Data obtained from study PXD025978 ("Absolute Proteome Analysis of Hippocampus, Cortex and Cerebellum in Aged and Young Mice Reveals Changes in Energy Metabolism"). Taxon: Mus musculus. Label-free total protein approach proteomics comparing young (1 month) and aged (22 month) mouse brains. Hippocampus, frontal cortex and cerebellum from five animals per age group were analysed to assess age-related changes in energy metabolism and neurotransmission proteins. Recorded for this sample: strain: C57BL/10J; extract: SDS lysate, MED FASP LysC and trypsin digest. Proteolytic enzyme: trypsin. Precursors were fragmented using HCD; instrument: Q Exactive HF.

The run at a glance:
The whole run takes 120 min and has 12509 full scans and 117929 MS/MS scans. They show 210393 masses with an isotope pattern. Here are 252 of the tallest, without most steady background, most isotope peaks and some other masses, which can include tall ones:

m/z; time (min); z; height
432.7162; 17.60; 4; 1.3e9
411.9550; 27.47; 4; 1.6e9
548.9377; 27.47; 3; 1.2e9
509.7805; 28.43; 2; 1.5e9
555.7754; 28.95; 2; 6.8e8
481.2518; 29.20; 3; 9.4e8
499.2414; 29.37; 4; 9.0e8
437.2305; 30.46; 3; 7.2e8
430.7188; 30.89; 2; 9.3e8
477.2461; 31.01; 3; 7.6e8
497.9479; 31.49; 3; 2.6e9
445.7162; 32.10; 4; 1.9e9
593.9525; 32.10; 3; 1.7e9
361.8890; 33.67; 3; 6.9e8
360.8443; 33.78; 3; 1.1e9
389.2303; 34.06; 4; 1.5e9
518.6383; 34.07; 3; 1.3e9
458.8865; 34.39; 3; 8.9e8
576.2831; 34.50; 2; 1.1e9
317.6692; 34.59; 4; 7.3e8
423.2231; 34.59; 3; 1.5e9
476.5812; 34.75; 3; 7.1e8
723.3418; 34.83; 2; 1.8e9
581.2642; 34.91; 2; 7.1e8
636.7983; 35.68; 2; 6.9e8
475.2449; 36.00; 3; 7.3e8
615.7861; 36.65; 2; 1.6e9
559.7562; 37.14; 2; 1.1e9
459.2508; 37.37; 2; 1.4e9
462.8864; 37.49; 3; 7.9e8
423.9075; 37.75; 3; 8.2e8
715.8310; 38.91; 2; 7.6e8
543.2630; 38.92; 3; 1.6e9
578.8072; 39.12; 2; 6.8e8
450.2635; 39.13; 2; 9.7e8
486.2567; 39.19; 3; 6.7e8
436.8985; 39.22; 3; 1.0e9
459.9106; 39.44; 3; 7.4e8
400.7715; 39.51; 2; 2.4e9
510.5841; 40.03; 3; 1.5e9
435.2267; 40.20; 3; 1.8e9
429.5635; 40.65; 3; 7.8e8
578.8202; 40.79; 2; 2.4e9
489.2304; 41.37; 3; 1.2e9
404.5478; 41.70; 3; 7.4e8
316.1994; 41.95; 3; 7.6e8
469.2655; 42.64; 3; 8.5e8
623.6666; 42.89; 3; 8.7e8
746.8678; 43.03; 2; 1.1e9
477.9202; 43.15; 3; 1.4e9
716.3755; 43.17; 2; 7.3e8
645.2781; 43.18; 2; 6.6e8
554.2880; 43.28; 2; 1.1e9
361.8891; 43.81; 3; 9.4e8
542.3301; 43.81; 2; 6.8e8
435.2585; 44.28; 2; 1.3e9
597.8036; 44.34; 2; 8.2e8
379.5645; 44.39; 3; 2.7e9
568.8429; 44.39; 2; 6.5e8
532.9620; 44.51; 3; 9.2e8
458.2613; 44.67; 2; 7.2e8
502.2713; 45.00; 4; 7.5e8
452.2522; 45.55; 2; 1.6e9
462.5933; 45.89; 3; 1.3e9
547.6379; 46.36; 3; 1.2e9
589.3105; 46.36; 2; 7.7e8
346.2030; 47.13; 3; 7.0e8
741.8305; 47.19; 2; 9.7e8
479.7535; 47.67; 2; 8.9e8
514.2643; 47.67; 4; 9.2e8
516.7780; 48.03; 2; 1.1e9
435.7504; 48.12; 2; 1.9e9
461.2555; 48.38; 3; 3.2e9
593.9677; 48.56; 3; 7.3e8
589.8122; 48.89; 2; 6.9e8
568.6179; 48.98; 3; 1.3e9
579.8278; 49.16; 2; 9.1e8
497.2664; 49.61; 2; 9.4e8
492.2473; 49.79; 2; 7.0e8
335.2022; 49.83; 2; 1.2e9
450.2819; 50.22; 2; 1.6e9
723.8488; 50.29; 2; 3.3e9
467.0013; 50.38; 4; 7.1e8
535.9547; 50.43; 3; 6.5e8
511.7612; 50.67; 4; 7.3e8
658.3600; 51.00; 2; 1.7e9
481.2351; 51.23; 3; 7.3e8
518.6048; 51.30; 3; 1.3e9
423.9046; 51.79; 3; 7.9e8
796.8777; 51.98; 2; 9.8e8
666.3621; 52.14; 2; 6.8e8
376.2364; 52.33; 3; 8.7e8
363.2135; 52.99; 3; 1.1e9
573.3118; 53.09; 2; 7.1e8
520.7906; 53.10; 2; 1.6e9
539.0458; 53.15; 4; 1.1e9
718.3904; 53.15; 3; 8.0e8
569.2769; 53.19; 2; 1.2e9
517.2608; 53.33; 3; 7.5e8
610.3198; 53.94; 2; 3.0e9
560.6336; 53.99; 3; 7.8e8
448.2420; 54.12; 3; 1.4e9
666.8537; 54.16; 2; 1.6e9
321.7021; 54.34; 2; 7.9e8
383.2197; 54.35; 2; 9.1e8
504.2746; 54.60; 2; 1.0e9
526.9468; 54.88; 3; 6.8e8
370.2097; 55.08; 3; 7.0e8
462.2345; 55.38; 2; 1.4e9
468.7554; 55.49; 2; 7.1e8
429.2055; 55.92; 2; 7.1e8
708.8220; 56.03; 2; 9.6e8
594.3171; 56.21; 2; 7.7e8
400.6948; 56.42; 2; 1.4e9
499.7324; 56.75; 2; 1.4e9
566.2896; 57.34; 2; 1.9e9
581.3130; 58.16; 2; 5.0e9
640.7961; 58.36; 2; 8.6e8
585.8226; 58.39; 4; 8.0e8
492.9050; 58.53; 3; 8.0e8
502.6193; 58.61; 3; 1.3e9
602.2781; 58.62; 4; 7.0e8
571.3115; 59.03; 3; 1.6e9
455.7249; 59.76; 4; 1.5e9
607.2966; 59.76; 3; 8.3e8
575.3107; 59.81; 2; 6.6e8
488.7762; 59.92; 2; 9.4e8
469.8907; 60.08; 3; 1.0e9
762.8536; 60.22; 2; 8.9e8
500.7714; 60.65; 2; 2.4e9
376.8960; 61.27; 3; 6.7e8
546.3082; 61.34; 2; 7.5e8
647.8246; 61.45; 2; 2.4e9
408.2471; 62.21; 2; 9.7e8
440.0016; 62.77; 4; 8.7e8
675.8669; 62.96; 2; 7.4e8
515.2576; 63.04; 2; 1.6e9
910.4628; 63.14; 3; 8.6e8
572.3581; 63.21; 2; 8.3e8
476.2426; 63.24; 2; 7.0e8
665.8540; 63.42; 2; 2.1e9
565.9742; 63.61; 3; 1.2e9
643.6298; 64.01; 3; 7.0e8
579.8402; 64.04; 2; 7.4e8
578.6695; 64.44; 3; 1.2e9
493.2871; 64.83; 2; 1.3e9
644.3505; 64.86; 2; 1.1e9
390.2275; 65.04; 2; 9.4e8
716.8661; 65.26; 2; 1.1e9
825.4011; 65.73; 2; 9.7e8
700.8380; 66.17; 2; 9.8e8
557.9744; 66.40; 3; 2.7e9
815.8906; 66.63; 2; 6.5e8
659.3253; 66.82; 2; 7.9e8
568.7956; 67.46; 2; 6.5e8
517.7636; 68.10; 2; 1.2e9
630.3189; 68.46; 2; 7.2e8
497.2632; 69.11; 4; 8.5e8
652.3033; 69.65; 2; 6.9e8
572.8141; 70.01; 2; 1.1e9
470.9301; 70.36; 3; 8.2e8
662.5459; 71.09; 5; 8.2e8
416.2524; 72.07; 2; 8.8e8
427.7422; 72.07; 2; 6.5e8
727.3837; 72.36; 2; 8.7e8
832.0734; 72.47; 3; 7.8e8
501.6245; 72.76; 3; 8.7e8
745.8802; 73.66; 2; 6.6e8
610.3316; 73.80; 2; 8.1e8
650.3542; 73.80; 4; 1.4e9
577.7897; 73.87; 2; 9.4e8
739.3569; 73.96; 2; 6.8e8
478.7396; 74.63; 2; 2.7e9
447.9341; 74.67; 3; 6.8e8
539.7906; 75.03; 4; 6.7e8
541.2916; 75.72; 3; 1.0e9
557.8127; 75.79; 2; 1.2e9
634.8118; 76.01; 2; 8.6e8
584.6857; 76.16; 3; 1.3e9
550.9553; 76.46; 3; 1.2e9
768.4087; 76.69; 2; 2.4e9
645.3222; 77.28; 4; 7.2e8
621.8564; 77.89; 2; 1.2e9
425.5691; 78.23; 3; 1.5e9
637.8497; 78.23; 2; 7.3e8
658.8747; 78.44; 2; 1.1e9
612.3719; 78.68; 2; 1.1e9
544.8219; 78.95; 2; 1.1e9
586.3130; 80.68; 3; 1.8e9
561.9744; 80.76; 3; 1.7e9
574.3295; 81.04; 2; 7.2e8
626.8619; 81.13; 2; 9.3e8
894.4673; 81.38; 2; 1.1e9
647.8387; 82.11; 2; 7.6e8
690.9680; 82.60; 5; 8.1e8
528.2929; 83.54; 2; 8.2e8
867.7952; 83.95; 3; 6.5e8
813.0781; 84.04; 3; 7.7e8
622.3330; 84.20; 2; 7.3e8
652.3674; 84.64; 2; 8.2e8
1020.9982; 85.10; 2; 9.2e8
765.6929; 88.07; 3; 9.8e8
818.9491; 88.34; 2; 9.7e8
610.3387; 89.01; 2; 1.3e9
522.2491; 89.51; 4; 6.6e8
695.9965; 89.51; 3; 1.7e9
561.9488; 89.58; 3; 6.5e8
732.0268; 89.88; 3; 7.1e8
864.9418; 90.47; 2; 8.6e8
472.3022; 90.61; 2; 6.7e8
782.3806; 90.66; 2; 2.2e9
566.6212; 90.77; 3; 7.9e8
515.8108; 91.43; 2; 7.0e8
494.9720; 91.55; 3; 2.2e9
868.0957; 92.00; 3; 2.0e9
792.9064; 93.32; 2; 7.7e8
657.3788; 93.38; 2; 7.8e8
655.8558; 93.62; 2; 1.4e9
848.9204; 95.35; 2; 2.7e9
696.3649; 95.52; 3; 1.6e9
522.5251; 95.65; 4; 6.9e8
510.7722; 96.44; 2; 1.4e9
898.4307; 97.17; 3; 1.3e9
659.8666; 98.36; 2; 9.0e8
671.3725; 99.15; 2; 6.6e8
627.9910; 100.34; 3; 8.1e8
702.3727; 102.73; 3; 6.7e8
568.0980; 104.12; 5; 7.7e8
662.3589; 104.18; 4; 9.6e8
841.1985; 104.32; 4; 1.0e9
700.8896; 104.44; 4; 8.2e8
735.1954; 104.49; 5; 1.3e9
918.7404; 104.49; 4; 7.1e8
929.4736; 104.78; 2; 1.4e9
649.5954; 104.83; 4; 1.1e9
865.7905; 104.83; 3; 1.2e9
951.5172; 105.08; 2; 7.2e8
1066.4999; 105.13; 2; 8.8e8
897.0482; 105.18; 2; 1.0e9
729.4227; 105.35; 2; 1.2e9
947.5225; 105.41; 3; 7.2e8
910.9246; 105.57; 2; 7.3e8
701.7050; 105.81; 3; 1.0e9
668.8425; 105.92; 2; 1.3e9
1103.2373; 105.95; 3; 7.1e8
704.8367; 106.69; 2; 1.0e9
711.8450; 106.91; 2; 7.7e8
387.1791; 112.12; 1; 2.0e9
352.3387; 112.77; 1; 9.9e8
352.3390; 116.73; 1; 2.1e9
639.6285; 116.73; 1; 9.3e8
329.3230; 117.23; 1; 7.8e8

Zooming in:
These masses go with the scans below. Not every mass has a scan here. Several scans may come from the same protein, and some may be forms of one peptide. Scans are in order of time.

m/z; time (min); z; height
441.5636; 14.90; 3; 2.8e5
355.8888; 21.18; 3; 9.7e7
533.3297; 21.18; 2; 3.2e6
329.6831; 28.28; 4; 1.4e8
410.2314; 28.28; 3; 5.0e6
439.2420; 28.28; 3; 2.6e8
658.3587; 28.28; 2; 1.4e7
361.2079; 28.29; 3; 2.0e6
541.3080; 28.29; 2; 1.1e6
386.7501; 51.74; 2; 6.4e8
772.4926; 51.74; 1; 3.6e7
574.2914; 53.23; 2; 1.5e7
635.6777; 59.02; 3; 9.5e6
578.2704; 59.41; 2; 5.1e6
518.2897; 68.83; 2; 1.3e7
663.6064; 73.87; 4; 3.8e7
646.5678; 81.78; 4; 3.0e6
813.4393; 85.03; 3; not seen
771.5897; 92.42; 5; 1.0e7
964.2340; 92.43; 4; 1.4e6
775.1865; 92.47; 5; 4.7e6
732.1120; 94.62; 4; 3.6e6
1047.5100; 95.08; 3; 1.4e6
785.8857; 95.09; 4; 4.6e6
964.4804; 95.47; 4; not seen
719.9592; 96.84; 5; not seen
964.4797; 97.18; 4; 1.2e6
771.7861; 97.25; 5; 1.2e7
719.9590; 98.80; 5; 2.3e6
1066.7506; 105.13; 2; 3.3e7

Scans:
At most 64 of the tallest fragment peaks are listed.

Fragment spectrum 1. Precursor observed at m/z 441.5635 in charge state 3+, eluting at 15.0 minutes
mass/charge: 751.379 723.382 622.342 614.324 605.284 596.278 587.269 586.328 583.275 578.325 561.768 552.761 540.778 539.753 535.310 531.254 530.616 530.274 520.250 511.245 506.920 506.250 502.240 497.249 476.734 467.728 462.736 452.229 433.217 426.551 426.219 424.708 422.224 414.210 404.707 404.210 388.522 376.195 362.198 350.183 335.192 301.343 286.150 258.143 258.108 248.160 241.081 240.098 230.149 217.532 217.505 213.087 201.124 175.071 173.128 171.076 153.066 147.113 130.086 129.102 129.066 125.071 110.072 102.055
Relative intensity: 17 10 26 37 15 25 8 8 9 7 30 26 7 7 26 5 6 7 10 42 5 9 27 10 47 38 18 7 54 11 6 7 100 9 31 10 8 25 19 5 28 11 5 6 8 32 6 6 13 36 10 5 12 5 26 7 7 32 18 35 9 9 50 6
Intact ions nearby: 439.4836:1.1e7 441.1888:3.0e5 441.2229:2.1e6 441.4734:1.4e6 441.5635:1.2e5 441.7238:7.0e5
Top candidate: unidentified

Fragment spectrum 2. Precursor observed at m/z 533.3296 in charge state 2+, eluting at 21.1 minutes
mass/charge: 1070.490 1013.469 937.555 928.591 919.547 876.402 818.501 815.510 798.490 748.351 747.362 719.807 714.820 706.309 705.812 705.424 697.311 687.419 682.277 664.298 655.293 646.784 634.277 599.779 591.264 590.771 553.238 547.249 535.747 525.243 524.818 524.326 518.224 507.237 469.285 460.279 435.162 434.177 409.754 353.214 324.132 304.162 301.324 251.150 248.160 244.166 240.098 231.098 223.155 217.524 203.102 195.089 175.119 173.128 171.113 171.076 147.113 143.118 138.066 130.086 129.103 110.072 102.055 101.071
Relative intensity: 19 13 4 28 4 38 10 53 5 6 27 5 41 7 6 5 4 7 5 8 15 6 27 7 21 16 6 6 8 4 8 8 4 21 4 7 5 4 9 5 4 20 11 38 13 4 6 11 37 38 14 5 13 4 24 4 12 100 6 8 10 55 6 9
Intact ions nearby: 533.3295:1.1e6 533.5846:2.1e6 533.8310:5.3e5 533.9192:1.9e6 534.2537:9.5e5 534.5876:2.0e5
Top candidate: HLGGRAIITK 0.95
Interpreted peaks: 147.11: y1 +K; 248.16: y2 +T; 815.51: y8; 928.59: y9 +L; 251.15: b2 +HL; 353.21: b7++; 818.50: b8 +I; 409.75: b8++; 919.55: b9 +T; 460.28: b9++; 129.10: y1-H2O; 130.09: y1-NH3; 798.49: y8-NH3; 223.16: a2; 524.33: precursor-H2O++; 524.82: precursor-NH3++; 110.07: imm H
Another precursor seems to contribute: AVTEQGHELSNEER (3+), giving 171.11: b2; 175.12: y1; 304.16: y2; 547.25: y4; 634.28: y5; 747.36: y6; 876.40: y7; 1013.47: y8; 1070.49: y9

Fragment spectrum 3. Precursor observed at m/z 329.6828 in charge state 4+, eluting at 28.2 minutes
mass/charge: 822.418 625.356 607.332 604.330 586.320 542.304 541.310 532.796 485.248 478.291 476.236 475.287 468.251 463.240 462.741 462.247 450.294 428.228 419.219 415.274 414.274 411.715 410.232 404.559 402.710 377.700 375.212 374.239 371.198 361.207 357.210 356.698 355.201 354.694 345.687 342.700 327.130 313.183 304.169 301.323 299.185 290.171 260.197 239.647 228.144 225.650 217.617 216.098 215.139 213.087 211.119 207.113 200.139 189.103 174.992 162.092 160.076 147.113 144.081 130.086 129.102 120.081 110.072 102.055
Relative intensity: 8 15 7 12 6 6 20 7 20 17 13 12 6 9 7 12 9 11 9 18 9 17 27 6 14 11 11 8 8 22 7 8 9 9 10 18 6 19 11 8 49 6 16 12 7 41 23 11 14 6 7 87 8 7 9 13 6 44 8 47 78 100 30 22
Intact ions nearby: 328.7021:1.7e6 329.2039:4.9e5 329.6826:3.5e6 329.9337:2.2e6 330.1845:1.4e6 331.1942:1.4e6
Top candidate: SFARIHETNLK 0.99
Interpreted peaks: 147.11: y1 +K; 260.20: y2 +L; 374.24: y3 +N; 475.29: y4 +T; 604.33: y5 +E; 371.20: y6++ +H; 541.31: y9++ +ARI; 361.21: y9+++; 410.23: y10+++ +F; 462.25: b4; 356.70: b6++ +IH; 129.10: y1-H2O; 130.09: y1-NH3; 357.21: y3-NH3; 586.32: y5-H2O; 532.80: y9-NH3++; 462.74: b8-H2O++; 207.11: a2; 216.10: internal TN; 228.14: internal AR; 375.21: internal FAR; 478.29: internal ARIH; 102.06: imm E; 110.07: imm H; 120.08: imm F

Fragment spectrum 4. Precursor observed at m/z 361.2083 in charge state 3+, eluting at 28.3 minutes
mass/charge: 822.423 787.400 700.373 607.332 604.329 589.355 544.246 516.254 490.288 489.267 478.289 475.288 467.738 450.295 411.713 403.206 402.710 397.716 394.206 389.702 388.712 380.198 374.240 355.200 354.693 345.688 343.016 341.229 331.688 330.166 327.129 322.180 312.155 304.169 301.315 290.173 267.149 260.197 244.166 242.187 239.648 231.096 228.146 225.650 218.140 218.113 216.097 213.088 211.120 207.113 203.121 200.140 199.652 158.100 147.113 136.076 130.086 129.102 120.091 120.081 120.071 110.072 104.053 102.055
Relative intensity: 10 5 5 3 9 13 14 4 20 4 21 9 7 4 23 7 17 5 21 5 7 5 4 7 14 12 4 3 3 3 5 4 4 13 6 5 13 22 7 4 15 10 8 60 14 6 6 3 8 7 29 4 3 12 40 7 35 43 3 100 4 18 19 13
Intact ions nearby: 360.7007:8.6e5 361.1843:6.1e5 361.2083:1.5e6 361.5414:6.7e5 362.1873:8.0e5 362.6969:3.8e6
Relative to scan 3, the neutral mass is about 234.10 Da lighter. The two peak together, so the shorter may have broken off the longer in the ion source. The peaks in common include that scan's y1, y2, y3, y4 and y5. Shifted by that mass, divided by the ion's charge: that scan's b4 to 228.15 (b2 here), b6++ to 239.65 (b4++ here).
Top candidate: ARIHETNLK 0.99
Interpreted peaks: 147.11: y1 +K; 260.20: y2 +L; 374.24: y3 +N; 475.29: y4 +T; 604.33: y5 +E; 228.15: b2 +AR; 341.23: b3 +I; 478.29: b4 +H; 239.65: b4++; 607.33: b5 +E; 304.17: b5++; 354.69: b6++ +T; 822.42: b7 +N; 411.71: b7++; 129.10: y1-H2O; 130.09: y1-NH3; 242.19: y2-H2O; 211.12: b2-NH3; 345.69: b6-H2O++; 402.71: b7-H2O++; 450.30: a4; 102.06: imm E; 110.07: imm H

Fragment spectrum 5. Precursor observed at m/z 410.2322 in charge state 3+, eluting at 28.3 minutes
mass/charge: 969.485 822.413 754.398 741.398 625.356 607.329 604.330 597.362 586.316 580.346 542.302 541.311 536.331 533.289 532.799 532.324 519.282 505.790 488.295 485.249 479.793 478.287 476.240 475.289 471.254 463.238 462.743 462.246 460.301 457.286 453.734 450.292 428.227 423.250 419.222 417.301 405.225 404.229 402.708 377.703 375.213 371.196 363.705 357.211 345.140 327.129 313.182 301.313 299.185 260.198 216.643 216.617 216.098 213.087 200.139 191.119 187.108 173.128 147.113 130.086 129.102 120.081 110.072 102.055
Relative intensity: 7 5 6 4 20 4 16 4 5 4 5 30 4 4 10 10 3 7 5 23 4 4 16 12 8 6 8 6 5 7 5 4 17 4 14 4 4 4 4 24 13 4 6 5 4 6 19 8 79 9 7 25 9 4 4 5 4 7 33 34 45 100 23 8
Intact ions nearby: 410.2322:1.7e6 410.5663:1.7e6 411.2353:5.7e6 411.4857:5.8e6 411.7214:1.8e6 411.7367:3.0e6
Compared with scan 3, this peptide measures about 87.03 Da lighter. The two peak together, so the shorter may have broken off the longer in the ion source. The peaks in common include scan 3's y1, y2, y4, y5, y6++ and y9++. Moved by the same mass, divided by the ion's charge: that scan's b4 to 375.21 (b3 here), b6++ to 313.18 (b5++ here).
Top candidate: FARIHETNLK 0.99
Interpreted peaks: 147.11: y1 +K; 260.20: y2 +L; 475.29: y4 +TN; 604.33: y5 +E; 741.40: y6 +H; 371.20: y6++; 505.79: y8++ +RI; 541.31: y9++ +A; 375.21: b3 +FAR; 488.30: b4 +I; 625.36: b5 +H; 313.18: b5++; 754.40: b6 +E; 377.70: b6++; 428.23: b7++ +T; 969.49: b8 +N; 485.25: b8++; 129.10: y1-H2O; 130.09: y1-NH3; 357.21: y3-NH3; 586.32: y5-H2O; 532.80: y9-NH3++; 419.22: b7-H2O++; 476.24: b8-H2O++; 191.12: a2; 460.30: a4; 597.36: a5; 404.23: precursor-H2O+++; 216.10: internal TN; 327.13: internal ETN-H2O; 345.14: internal ETN; 478.29: internal ARIH; 102.06: imm E; 110.07: imm H; 120.08: imm F

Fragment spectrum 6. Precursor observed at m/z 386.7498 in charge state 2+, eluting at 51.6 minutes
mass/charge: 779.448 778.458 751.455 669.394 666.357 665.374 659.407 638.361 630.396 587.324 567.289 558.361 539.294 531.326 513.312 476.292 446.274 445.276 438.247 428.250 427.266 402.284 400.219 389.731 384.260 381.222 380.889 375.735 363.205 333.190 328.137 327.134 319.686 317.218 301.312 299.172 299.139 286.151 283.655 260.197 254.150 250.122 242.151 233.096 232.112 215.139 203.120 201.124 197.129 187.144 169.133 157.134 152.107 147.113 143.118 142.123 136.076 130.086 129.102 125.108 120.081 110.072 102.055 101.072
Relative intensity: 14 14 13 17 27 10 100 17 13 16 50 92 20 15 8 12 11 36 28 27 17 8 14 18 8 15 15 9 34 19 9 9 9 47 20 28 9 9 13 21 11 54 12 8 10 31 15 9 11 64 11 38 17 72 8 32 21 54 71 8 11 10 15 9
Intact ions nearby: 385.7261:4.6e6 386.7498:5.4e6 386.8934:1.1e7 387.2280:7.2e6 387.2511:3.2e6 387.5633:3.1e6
Top candidate: LTIQGLK 0.98
Interpreted peaks: 147.11: y1 +K; 260.20: y2 +L; 317.22: y3 +G; 445.28: y4 +Q; 558.36: y5 +I; 659.41: y6 +T; 215.14: b2 +LT; 129.10: y1-H2O; 130.09: y1-NH3; 427.27: y4-H2O; 428.25: y4-NH3; 197.13: b2-H2O; 187.14: a2; 299.17: internal IQG; 400.22: internal TIQG; 101.07: imm Q

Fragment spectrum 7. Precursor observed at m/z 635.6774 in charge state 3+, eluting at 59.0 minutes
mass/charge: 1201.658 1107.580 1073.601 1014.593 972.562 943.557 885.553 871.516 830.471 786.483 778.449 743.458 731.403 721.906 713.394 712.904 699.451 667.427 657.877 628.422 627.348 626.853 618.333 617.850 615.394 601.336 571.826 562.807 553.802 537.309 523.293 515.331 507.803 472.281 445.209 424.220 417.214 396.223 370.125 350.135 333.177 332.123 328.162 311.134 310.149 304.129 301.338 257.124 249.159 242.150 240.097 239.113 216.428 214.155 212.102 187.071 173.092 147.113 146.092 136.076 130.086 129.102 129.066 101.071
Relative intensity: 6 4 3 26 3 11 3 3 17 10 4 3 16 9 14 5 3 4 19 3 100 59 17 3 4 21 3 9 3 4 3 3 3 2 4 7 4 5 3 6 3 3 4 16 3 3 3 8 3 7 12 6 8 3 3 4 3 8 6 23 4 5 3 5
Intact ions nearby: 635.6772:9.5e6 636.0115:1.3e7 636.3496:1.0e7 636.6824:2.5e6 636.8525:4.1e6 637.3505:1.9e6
Top candidate: EGYLQIGATTQQAQRLK 0.99
Interpreted peaks: 147.11: y1 +K; 615.39: y5; 743.46: y6 +Q; 871.52: y7 +Q; 972.56: y8 +T; 1073.60: y9 +T; 537.31: y9++; 1201.66: y11 +GA; 601.34: y11++; 657.88: y12++ +I; 721.91: y13++ +Q; 778.45: y14++ +L; 187.07: b2 +EG; 350.14: b3 +Y; 129.10: y1-H2O; 130.09: y1-NH3; 712.90: y13-H2O++; 713.39: y13-NH3++; 332.12: b3-H2O; 445.21: b4-H2O; 242.15: internal IGA; 328.16: internal QQA; 101.07: imm Q; 136.08: imm Y

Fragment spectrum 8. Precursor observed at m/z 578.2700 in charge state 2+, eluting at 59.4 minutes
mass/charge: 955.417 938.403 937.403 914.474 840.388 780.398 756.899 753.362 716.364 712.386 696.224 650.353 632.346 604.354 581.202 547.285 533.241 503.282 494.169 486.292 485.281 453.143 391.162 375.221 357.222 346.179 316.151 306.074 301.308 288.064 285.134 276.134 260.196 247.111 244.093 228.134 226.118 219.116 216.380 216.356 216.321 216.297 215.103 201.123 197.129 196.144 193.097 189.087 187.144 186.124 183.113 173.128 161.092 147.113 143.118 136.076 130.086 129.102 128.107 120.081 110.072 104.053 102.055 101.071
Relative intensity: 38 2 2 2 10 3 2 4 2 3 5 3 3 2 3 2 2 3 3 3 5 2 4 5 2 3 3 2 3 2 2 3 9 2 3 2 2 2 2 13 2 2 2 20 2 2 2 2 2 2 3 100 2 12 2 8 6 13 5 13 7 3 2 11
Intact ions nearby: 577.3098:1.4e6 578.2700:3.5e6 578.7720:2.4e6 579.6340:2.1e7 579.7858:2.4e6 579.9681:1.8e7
Top candidate: TVDSCFQDLK 0.99
Interpreted peaks: 147.11: y1 +K; 260.20: y2 +L; 375.22: y3 +D; 503.28: y4 +Q; 650.35: y5 +F; 753.36: y6 +C; 840.39: y7 +S; 955.42: y8 +D; 201.12: b2 +TV; 316.15: b3 +D; 129.10: y1-H2O; 130.09: y1-NH3; 632.35: y5-H2O; 937.40: y8-H2O; 938.40: y8-NH3; 183.11: b2-H2O; 173.13: a2; 215.10: internal VD; 244.09: internal QD; 276.13: internal FQ; 288.06: internal DSC-H2O; 306.07: internal DSC; 391.16: internal FQD; 453.14: internal DSCF; 494.17: internal CFQD; 101.07: imm Q; 120.08: imm F

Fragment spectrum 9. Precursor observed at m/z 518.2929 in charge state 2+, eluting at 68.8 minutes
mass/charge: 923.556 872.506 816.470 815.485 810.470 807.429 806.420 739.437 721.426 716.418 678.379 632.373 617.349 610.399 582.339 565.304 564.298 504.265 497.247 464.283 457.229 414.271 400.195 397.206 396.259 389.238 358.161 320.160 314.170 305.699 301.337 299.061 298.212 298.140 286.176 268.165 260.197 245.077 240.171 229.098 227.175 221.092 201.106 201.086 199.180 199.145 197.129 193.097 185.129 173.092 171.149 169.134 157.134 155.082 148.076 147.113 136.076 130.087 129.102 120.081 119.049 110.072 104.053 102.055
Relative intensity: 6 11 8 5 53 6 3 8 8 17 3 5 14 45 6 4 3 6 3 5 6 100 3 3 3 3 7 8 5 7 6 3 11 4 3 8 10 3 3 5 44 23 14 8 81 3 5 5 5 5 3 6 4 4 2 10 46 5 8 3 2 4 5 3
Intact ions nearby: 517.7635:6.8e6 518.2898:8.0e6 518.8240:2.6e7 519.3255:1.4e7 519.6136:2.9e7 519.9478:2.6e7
Top candidate: YGVVLDEIK 0.90
Interpreted peaks: 147.11: y1 +K; 260.20: y2 +I; 389.24: y3 +E; 504.27: y4 +D; 617.35: y5 +L; 716.42: y6 +V; 815.49: y7 +V; 872.51: y8 +G; 221.09: b2 +YG; 320.16: b3 +V; 129.10: y1-H2O; 130.09: y1-NH3; 193.10: a2; 358.16: internal LDE; 457.23: internal VLDE; 102.06: imm E; 136.08: imm Y

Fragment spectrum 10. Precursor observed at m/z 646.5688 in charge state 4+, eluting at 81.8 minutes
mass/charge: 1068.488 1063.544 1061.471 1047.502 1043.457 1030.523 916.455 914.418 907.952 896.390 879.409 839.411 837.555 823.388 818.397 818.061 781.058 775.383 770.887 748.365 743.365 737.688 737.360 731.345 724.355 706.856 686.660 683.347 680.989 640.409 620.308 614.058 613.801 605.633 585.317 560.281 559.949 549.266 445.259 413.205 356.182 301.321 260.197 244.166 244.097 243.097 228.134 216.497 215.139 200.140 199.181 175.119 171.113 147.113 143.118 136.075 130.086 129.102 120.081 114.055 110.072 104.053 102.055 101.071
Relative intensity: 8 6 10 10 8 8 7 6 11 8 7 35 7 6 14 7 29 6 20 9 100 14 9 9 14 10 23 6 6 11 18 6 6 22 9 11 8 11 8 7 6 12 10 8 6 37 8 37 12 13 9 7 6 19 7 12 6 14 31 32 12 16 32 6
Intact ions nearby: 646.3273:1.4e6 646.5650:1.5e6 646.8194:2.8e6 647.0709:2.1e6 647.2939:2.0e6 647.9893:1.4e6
Top candidate: [+42.0106]-AELGLNEHHQNEVINYMRFAR 0.99
Interpreted peaks: 175.12: y1 +R; 585.32: y9++; 706.86: y11++ +NE; 770.89: y12++ +Q; 839.41: y13++ +H; 559.95: y13+++; 907.95: y14++ +H; 605.63: y14+++; 686.66: y16+++ +NE; 724.36: y17+++ +L; 743.37: y18+++ +G; 781.06: y19+++ +L; 114.06: b1 +[+42.0106]-A; 243.10: b2 +E; 356.18: b3 +L; 413.21: b4 +G; 143.12: internal LG-CO; 171.11: internal LG; 200.14: internal LN-CO; 228.13: internal LN; 101.07: imm Q; 102.06: imm E; 104.05: imm M; 110.07: imm H; 120.08: imm F; 136.08: imm Y; 560.28: y13+++ isotope
Another precursor seems to contribute: ISSAHDCISFMQAGCELK (3+), giving 147.11: y1; 260.20: y2; 620.31: y6; 748.37: y7; 879.41: y8; 1061.47: b10

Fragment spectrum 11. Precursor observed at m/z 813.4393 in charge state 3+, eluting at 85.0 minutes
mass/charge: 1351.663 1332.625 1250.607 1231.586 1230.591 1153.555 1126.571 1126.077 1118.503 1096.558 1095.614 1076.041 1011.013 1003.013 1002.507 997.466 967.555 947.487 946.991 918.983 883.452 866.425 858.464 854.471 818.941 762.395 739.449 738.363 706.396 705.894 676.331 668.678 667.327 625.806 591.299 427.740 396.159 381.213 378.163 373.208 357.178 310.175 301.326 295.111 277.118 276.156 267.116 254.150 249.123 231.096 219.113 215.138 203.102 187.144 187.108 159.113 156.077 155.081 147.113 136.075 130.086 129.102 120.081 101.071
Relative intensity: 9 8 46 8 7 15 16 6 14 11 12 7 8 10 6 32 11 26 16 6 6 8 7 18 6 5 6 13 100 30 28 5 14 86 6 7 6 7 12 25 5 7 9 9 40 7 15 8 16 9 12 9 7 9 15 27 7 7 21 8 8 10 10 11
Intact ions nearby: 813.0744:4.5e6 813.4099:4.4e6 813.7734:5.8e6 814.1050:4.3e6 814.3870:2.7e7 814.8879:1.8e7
Top candidate: LERVLQDLQLDQENQQDLLK 0.90
Interpreted peaks: 147.11: y1 +K; 187.14: y3++ +LL; 858.46: y7; 1230.59: y10 +DQE; 739.45: b6; 854.47: b7 +D; 427.74: b7++; 967.56: b8 +L; 1095.61: b9 +Q; 129.10: y1-H2O; 130.09: y1-NH3; 215.14: a2; 101.07: imm Q; 1231.59: y10 isotope
Another precursor seems to contribute: FETPGVMQFSVEEK (2+), giving 276.16: y2; 277.12: b2; 378.16: b3; 591.30: y5; 738.36: y6; 866.43: y7; 997.47: y8; 1153.56: y10; 1250.61: y11

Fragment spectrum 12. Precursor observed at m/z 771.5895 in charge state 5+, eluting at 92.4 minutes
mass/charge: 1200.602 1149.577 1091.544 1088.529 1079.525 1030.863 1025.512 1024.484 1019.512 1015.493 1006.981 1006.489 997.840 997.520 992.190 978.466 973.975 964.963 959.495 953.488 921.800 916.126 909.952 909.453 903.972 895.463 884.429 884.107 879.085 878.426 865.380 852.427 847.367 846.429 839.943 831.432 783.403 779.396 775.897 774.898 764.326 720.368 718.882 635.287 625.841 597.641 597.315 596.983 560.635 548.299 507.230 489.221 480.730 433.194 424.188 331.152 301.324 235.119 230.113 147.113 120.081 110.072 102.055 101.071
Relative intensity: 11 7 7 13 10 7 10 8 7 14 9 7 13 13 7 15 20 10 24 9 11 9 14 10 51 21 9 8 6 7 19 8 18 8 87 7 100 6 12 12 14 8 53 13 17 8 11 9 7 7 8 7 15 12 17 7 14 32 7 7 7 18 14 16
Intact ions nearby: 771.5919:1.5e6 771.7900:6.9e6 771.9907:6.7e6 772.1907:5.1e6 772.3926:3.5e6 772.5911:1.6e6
Top candidate: HPNGTQETILLNHTFNETQIEWFRAGSALNRMK 0.99
Interpreted peaks: 147.11: y1 +K; 548.30: y4 +NRM; 625.84: y11++; 718.88: y12++ +W; 783.40: y13++ +E; 839.94: y14++ +I; 903.97: y15++ +Q; 1149.58: y19++; 884.11: y22+++ +NHT; 921.80: y23+++ +L; 959.50: y24+++ +L; 1030.86: y26+++ +TI; 235.12: b2 +HP; 507.23: b5 +NGT; 635.29: b6 +Q; 764.33: b7 +E; 865.38: b8 +T; 433.19: b8++; 978.47: b9 +I; 1091.54: b10 +L; 852.43: b15++; 909.45: b16++ +N; 973.98: b17++ +E; 1024.48: b18++ +T; 1088.53: b19++ +Q; 774.90: y13-NH3++; 831.43: y14-NH3++; 895.46: y15-NH3++; 331.15: b3-H2O; 489.22: b5-H2O; 847.37: b8-H2O; 424.19: b8-H2O++; 480.73: b9-H2O++; 964.96: b17-H2O++; 1015.49: b18-H2O++; 1079.53: b19-H2O++; 1200.60: b21-H2O++; 230.11: internal TQ; 101.07: imm Q; 102.06: imm E; 110.07: imm H; 120.08: imm F; 909.95: b16++ isotope

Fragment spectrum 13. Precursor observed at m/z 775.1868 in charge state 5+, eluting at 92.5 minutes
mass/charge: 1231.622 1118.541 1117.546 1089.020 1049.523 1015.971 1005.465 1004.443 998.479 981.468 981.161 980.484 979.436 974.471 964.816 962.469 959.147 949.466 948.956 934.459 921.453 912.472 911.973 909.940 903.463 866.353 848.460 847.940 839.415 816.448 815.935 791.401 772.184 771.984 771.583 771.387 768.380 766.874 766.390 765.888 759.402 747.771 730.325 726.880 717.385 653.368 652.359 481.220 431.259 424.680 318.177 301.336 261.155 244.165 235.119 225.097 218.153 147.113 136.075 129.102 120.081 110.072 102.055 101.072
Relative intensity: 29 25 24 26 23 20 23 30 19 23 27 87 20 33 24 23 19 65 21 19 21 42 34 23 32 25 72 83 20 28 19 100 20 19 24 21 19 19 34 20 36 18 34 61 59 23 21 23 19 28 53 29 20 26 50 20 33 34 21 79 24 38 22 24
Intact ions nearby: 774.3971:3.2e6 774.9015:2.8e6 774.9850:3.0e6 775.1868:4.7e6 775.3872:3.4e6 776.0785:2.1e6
Top candidate: HPN[+0.9840]GTQETILLNHTFNETQIEWFRAGSALNRM[+15.9949]K via the M+1 peak 0.85
Interpreted peaks: 147.11: y1 +K; 726.88: y12++; 791.40: y13++ +E; 847.94: y14++ +I; 911.97: y15++ +Q; 964.82: y24+++; 235.12: b2 +HP; 866.35: b8; 979.44: b9 +I; 909.94: b16++; 974.47: b17++ +E; 1089.02: b19++ +TQ; 129.10: y1-H2O; 759.40: y13-CH4SO++; 903.46: y15-NH3++; 424.68: b8-H2O++; 481.22: b9-H2O++; 1015.97: b18-H2O++; 771.39: precursor-H2O^5; 771.58: precursor-NH3^5; 101.07: imm Q; 102.06: imm E; 110.07: imm H; 120.08: imm F; 912.47: y15++ isotope

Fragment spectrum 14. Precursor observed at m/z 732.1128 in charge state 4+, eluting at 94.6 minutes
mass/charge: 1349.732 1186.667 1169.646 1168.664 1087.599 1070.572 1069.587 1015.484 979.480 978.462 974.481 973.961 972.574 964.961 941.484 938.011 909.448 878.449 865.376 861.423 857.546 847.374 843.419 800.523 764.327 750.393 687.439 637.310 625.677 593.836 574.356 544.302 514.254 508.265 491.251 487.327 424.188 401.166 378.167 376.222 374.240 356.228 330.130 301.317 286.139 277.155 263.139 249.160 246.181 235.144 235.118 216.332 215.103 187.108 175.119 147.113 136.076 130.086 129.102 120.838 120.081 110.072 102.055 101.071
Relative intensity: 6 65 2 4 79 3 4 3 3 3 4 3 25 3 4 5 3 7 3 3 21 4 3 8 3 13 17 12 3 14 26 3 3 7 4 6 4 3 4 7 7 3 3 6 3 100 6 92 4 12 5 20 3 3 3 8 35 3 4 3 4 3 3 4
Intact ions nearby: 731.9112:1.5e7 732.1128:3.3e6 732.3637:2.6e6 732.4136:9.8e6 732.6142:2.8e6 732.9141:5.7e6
Relative to scan 12, this peptide measures about 928.49 Da lighter. The peaks in common include that scan's b2, b7, b8, b9, b16++ and b17++.
Top candidate: HPNGTQETILLNHTFNETQIEWFR 0.90
Interpreted peaks: 175.12: y1 +R; 508.27: y3 +WF; 637.31: y4 +E; 750.39: y5 +I; 878.45: y6 +Q; 974.48: y15++; 235.12: b2 +HP; 764.33: b7; 865.38: b8 +T; 978.46: b9 +I; 909.45: b16++; 973.96: b17++ +E; 861.42: y6-NH3; 847.37: b8-H2O; 424.19: b8-H2O++; 843.42: b15-H2O++; 964.96: b17-H2O++; 1015.48: b18-H2O++; 101.07: imm Q; 102.06: imm E; 110.07: imm H; 120.08: imm F

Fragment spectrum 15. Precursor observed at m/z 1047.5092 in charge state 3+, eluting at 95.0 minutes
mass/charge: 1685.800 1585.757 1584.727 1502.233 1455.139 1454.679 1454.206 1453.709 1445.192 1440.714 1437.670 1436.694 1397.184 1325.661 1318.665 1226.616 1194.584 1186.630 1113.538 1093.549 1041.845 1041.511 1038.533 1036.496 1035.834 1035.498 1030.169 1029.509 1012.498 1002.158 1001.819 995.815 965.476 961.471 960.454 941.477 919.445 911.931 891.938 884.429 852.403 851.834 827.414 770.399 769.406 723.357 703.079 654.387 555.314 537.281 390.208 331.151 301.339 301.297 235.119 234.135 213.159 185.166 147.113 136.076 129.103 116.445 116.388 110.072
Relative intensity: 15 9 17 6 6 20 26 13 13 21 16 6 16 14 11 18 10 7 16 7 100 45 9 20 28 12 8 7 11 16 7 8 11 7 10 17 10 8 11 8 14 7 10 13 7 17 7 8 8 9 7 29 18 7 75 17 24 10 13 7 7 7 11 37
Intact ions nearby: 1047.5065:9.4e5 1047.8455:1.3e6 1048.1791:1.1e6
Relative to scan 14, this peptide measures about 215.08 Da heavier. The peaks in common include scan 14's b2. Shifted by that mass: scan 14's y1 to 390.21 (y4 here), y3 to 723.36 (y6 here), y4 to 852.40 (y7 here), y5 to 965.48 (y8 here), y6 to 1093.55 (y9 here).
Top candidate: HPNGTQETILLNHTFNETQIEWFRAGS 0.99
Interpreted peaks: 390.21: y4; 537.28: y5 +F; 723.36: y6 +W; 852.40: y7 +E; 965.48: y8 +I; 1093.55: y9 +Q; 1194.58: y10 +T; 1437.67: y12 +NE; 1584.73: y13 +F; 1685.80: y14 +T; 911.93: y15++ +H; 1453.71: y25++; 1502.23: y26++ +P; 1001.82: y26+++; 235.12: b2 +HP; 1318.67: b12; 1454.21: b24++; 331.15: b3-H2O; 960.45: b9-H2O; 1186.63: b11-H2O; 1445.19: b24-H2O++; 1041.51: precursor-H2O+++; 1041.85: precursor-NH3+++; 110.07: imm H; 1002.16: y26+++ isotope

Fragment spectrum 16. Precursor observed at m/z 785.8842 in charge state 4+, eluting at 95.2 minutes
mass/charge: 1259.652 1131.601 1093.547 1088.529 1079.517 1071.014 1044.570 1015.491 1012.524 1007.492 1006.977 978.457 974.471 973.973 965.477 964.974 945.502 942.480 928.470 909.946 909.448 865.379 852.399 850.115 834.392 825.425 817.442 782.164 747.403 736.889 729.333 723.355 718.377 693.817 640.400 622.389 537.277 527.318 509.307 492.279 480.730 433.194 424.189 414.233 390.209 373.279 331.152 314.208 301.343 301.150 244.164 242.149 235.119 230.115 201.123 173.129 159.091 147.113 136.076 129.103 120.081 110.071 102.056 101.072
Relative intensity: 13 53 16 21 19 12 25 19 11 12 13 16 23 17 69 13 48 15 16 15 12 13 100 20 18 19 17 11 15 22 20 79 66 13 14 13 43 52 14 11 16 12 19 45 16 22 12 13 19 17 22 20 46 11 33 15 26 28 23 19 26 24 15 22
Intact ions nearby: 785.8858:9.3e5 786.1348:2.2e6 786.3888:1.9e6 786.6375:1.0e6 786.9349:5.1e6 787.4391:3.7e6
The same neutral mass as scan 15, at another charge and at about the same time. Shared peaks include that scan's b2, y4, y5, y6, y7, y8 and y9.
Top candidate: HPNGTQETILLNHTFNETQIEWFRAGS 0.90
Interpreted peaks: 390.21: y4; 537.28: y5 +F; 723.36: y6 +W; 852.40: y7 +E; 965.48: y8 +I; 1093.55: y9 +Q; 235.12: b2 +HP; 865.38: b8; 433.19: b8++; 978.46: b9 +I; 909.45: b16++; 973.97: b17++ +E; 1088.53: b19++ +TQ; 834.39: y7-H2O; 331.15: b3-H2O; 424.19: b8-H2O++; 480.73: b9-H2O++; 964.97: b17-H2O++; 1015.49: b18-H2O++; 1079.52: b19-H2O++; 230.12: internal TQ; 242.15: internal QI; 101.07: imm Q; 102.06: imm E; 110.07: imm H; 120.08: imm F; 159.09: imm W; 909.95: b16++ isotope; 974.47: b17++ isotope

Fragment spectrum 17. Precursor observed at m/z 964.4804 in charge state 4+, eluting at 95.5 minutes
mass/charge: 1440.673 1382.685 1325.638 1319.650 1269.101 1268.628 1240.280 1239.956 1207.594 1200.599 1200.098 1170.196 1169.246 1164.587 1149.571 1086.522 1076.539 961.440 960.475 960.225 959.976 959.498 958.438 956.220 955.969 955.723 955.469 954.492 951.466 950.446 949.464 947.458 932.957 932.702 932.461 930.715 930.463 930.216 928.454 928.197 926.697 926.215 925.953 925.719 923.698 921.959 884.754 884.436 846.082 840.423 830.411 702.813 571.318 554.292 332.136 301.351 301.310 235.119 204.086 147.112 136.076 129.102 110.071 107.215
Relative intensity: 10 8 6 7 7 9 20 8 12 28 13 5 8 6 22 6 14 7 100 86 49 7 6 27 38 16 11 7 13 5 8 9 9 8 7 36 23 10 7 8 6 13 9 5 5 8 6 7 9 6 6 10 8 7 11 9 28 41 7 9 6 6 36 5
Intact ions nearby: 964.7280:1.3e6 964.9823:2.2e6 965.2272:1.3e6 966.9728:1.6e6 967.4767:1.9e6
Against scan 12, the neutral mass is about 0.98 Da heavier. Shared peaks include that scan's b2, y1, y19++ and y24+++.
Top candidate: HPN[+0.9840]GTQETILLNHTFNETQIEWFRAGSALNRMK 0.80
Interpreted peaks: 147.11: y1 +K; 954.49: y16++; 1149.57: y19++ +FNE; 1200.10: y20++ +T; 1268.63: y21++ +H; 846.08: y21+++; 1325.64: y22++ +N; 959.50: y24+++ +LL; 1169.25: y30+++; 1207.59: y31+++ +N[+0.9840]; 1239.96: y32+++ +P; 930.22: y32++++; 235.12: b2 +HP; 204.09: b4++ +N[+0.9840]G; 1319.65: b12; 129.10: y1-H2O; 930.46: y9-NH3; 332.14: b3-H2O; 961.44: b9-H2O; 959.98: precursor-H2O++++; 960.23: precursor-NH3++++; 110.07: imm H; 960.48: precursor-NH3++++ isotope; 1200.60: y20++ isotope; 1240.28: y32+++ isotope

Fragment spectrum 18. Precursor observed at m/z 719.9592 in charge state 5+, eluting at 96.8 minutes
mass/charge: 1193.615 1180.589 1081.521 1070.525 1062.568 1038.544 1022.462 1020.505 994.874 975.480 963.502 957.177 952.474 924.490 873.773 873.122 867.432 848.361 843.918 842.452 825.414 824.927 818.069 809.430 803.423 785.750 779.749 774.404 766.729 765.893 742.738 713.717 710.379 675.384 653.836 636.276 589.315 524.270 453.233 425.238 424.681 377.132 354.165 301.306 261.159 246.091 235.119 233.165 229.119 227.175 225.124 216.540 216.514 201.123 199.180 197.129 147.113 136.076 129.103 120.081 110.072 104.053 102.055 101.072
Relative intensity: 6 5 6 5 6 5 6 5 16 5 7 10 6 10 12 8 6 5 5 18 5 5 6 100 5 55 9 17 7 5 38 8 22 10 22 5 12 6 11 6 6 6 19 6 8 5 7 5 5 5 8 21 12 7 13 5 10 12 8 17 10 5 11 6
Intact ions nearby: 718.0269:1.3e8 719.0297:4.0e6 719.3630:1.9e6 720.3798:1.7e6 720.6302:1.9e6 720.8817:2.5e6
Top candidate: HPN[+0.9840]GTQETILLNHTFNETQIEWFRAGSALNR 0.80
Interpreted peaks: 589.32: y10++; 653.84: y11++ +E; 710.38: y12++ +I; 774.40: y13++ +Q; 824.93: y14++ +T; 1070.53: y18++; 873.12: y22+++; 235.12: b2 +HP; 636.28: b6; 765.89: y13-NH3++; 848.36: b8-H2O; 424.68: b8-H2O++; 843.92: b15-H2O++; 101.07: imm Q; 102.06: imm E; 110.07: imm H; 120.08: imm F

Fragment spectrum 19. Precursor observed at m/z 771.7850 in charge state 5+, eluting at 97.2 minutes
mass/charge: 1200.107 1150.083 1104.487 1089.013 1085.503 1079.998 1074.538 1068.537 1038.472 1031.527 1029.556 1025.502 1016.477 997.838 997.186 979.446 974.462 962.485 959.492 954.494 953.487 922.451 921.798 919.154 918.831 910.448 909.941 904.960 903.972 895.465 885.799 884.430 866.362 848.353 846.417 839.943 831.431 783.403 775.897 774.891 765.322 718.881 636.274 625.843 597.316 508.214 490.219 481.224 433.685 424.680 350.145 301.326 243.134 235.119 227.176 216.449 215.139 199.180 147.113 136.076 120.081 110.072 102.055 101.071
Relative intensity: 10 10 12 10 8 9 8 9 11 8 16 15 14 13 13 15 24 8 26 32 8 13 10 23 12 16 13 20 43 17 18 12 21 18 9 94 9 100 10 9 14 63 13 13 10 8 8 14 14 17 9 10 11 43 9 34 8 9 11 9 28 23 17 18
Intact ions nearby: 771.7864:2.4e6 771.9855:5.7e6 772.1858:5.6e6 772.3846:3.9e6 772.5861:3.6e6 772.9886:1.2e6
Against scan 12, this peptide measures about 0.98 Da heavier. Recurring here: that scan's y1, y11++, y12++, y13++, y14++, y15++, y23+++ and y24+++. Shifted by that mass, divided by the ion's charge: that scan's b5 to 508.21, b6 to 636.27, b7 to 765.32, b8 to 866.36, b8++ to 433.69.
Top candidate: HPN[+0.9840]GTQETILLNHTFNETQIEWFRAGSALNRMK 0.98
Interpreted peaks: 147.11: y1 +K; 625.84: y11++; 718.88: y12++ +W; 783.40: y13++ +E; 839.94: y14++ +I; 903.97: y15++ +Q; 954.49: y16++ +T; 1200.11: y20++; 921.80: y23+++ +LNH; 959.49: y24+++ +L; 997.19: y25+++ +I; 235.12: b2 +HP; 350.15: b3 +N[+0.9840]; 508.21: b5 +GT; 636.27: b6 +Q; 765.32: b7 +E; 866.36: b8 +T; 433.69: b8++; 979.45: b9 +I; 909.94: b16++; 974.46: b17++ +E; 1089.01: b19++ +TQ; 774.89: y13-NH3++; 831.43: y14-NH3++; 895.47: y15-NH3++; 848.35: b8-H2O; 424.68: b8-H2O++; 481.22: b9-H2O++; 1016.48: b18-NH3++; 199.18: internal IL-CO; 215.14: internal TI; 227.18: internal IL; 243.13: internal IE; 101.07: imm Q; 102.06: imm E; 110.07: imm H; 120.08: imm F; 910.45: b16++ isotope

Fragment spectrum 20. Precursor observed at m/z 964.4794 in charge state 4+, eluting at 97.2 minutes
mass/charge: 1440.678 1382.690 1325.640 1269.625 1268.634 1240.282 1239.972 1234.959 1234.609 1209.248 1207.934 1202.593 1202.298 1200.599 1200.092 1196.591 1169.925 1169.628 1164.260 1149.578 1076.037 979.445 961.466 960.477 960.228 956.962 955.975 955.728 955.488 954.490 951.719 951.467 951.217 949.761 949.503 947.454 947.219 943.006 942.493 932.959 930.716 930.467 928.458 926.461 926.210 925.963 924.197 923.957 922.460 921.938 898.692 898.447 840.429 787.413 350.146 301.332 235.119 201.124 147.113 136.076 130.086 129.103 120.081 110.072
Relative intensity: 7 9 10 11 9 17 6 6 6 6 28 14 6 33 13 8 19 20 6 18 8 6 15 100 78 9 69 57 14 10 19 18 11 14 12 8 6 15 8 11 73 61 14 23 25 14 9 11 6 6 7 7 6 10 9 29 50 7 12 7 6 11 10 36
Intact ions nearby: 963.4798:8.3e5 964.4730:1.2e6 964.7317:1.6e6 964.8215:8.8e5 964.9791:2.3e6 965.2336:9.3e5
The same neutral mass as scan 19, at another charge and at about the same time. Shared peaks include scan 19's b2, b3, b9, y1, y16++ and y20++.
Top candidate: HPN[+0.9840]GTQETILLNHTFNETQIEWFRAGSALNRMK 0.85
Interpreted peaks: 147.11: y1 +K; 954.49: y16++; 1076.04: y18++ +NE; 1149.58: y19++ +F; 1200.09: y20++ +T; 1268.63: y21++ +H; 1325.64: y22++ +N; 1239.97: y32+++; 235.12: b2 +HP; 350.15: b3 +N[+0.9840]; 979.45: b9; 129.10: y1-H2O; 130.09: y1-NH3; 930.47: y9-NH3; 960.23: precursor-NH3++++; 110.07: imm H; 120.08: imm F; 960.48: precursor-NH3++++ isotope; 1200.60: y20++ isotope

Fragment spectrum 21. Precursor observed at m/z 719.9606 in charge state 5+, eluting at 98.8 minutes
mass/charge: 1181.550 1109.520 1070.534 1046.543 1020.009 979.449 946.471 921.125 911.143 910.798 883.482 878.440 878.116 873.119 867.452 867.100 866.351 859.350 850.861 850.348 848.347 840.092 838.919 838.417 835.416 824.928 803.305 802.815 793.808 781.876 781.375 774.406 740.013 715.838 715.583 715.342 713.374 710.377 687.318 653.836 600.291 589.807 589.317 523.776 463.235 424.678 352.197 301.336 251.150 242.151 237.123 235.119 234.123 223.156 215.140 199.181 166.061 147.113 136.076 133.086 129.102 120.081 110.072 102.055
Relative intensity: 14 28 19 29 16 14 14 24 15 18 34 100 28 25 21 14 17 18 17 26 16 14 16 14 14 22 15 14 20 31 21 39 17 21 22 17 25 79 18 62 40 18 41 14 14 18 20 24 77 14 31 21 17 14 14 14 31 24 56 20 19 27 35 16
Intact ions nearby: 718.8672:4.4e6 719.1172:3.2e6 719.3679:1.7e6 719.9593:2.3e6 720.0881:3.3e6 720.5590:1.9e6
Against scan 20, the neutral mass is about 259.12 Da lighter. The peaks in common include scan 20's b2 and b9. Shifted by that mass, divided by the ion's charge: scan 20's y16++ to 824.93 (y14++ here), y18++ to 946.47 (y16++ here), y19++ to 1020.01 (y17++ here), y20++ to 1070.53 (y18++ here).
Top candidate: HPN[+0.9840]GTQETILLNHTFNETQIEWFRAGSALNR 0.80
Interpreted peaks: 589.32: y10++; 653.84: y11++ +E; 710.38: y12++ +I; 774.41: y13++ +Q; 824.93: y14++ +T; 946.47: y16++ +NE; 1020.01: y17++ +F; 1070.53: y18++ +T; 835.42: y21+++ +LNH; 873.12: y22+++ +L; 910.80: y23+++ +I; 235.12: b2 +HP; 866.35: b8; 979.45: b9 +I; 848.35: b8-H2O; 424.68: b8-H2O++; 102.06: imm E; 110.07: imm H; 120.08: imm F

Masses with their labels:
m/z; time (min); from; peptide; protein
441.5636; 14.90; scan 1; unassigned; -
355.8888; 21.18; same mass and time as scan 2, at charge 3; HLGGRAIITK; Aco2
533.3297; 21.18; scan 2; HLGGRAIITK; Aco2
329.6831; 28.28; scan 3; SFARIHETNLK; Aco2
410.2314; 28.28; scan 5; FARIHETNLK; Aco2
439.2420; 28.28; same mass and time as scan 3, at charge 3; SFARIHETNLK; Aco2
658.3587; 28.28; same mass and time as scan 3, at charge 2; SFARIHETNLK; Aco2
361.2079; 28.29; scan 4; ARIHETNLK; Aco2
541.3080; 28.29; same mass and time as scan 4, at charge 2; ARIHETNLK; Aco2
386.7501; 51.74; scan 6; LTIQGLK; Aco2
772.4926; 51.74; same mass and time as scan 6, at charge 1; LTIQGLK; Aco2
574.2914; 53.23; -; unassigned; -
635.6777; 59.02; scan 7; EGYLQIGATTQQAQRLK; Ces1c
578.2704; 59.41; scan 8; TVDSCFQDLK; Lztfl1
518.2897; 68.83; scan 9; YGVVLDEIK; Cope
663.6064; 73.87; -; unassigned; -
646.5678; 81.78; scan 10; [+42.0106]-AELGLNEHHQNEVINYMRFAR; Lztfl1
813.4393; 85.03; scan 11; LERVLQDLQLDQENQQDLLK; Lztfl1
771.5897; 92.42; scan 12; HPNGTQETILLNHTFNETQIEWFRAGSALNRMK; Aco2
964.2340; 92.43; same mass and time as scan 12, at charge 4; HPNGTQETILLNHTFNETQIEWFRAGSALNRMK; Aco2
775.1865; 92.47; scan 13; HPN[+0.9840]GTQETILLNHTFNETQIEWFRAGSALNRM[+15.9949]K via the M+1 peak; Aco2
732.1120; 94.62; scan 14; HPNGTQETILLNHTFNETQIEWFR; Aco2
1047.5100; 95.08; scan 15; HPNGTQETILLNHTFNETQIEWFRAGS; Aco2
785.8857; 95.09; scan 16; HPNGTQETILLNHTFNETQIEWFRAGS; Aco2
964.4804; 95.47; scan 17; HPN[+0.9840]GTQETILLNHTFNETQIEWFRAGSALNRMK (uncertain); Aco2, if the peptide is right
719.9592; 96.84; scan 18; HPN[+0.9840]GTQETILLNHTFNETQIEWFRAGSALNR (uncertain); Aco2, if the peptide is right
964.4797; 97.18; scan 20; HPN[+0.9840]GTQETILLNHTFNETQIEWFRAGSALNRMK; Aco2
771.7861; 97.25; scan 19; HPN[+0.9840]GTQETILLNHTFNETQIEWFRAGSALNRMK; Aco2
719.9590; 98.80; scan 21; HPN[+0.9840]GTQETILLNHTFNETQIEWFRAGSALNR (uncertain); Aco2, if the peptide is right
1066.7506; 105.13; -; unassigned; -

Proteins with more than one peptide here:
- Scans 2, 3, 4, 5, 6, 12, 13, 14, 15, 16, 19 and 20: 8 peptides of Aconitate hydratase, mitochondrial (Aco2, Q99KI0). These scans cover residues 680-700, 724-730 and 744-776 of its 780 residues. Scans 17, 18 and 21 may belong here too.
- Scans 8, 10 and 11: 3 peptides of Leucine zipper transcription factor-like protein 1 (Lztfl1, Q9JHQ5). These scans cover residues 2-22, 31-40 and 185-204 of its 299 residues.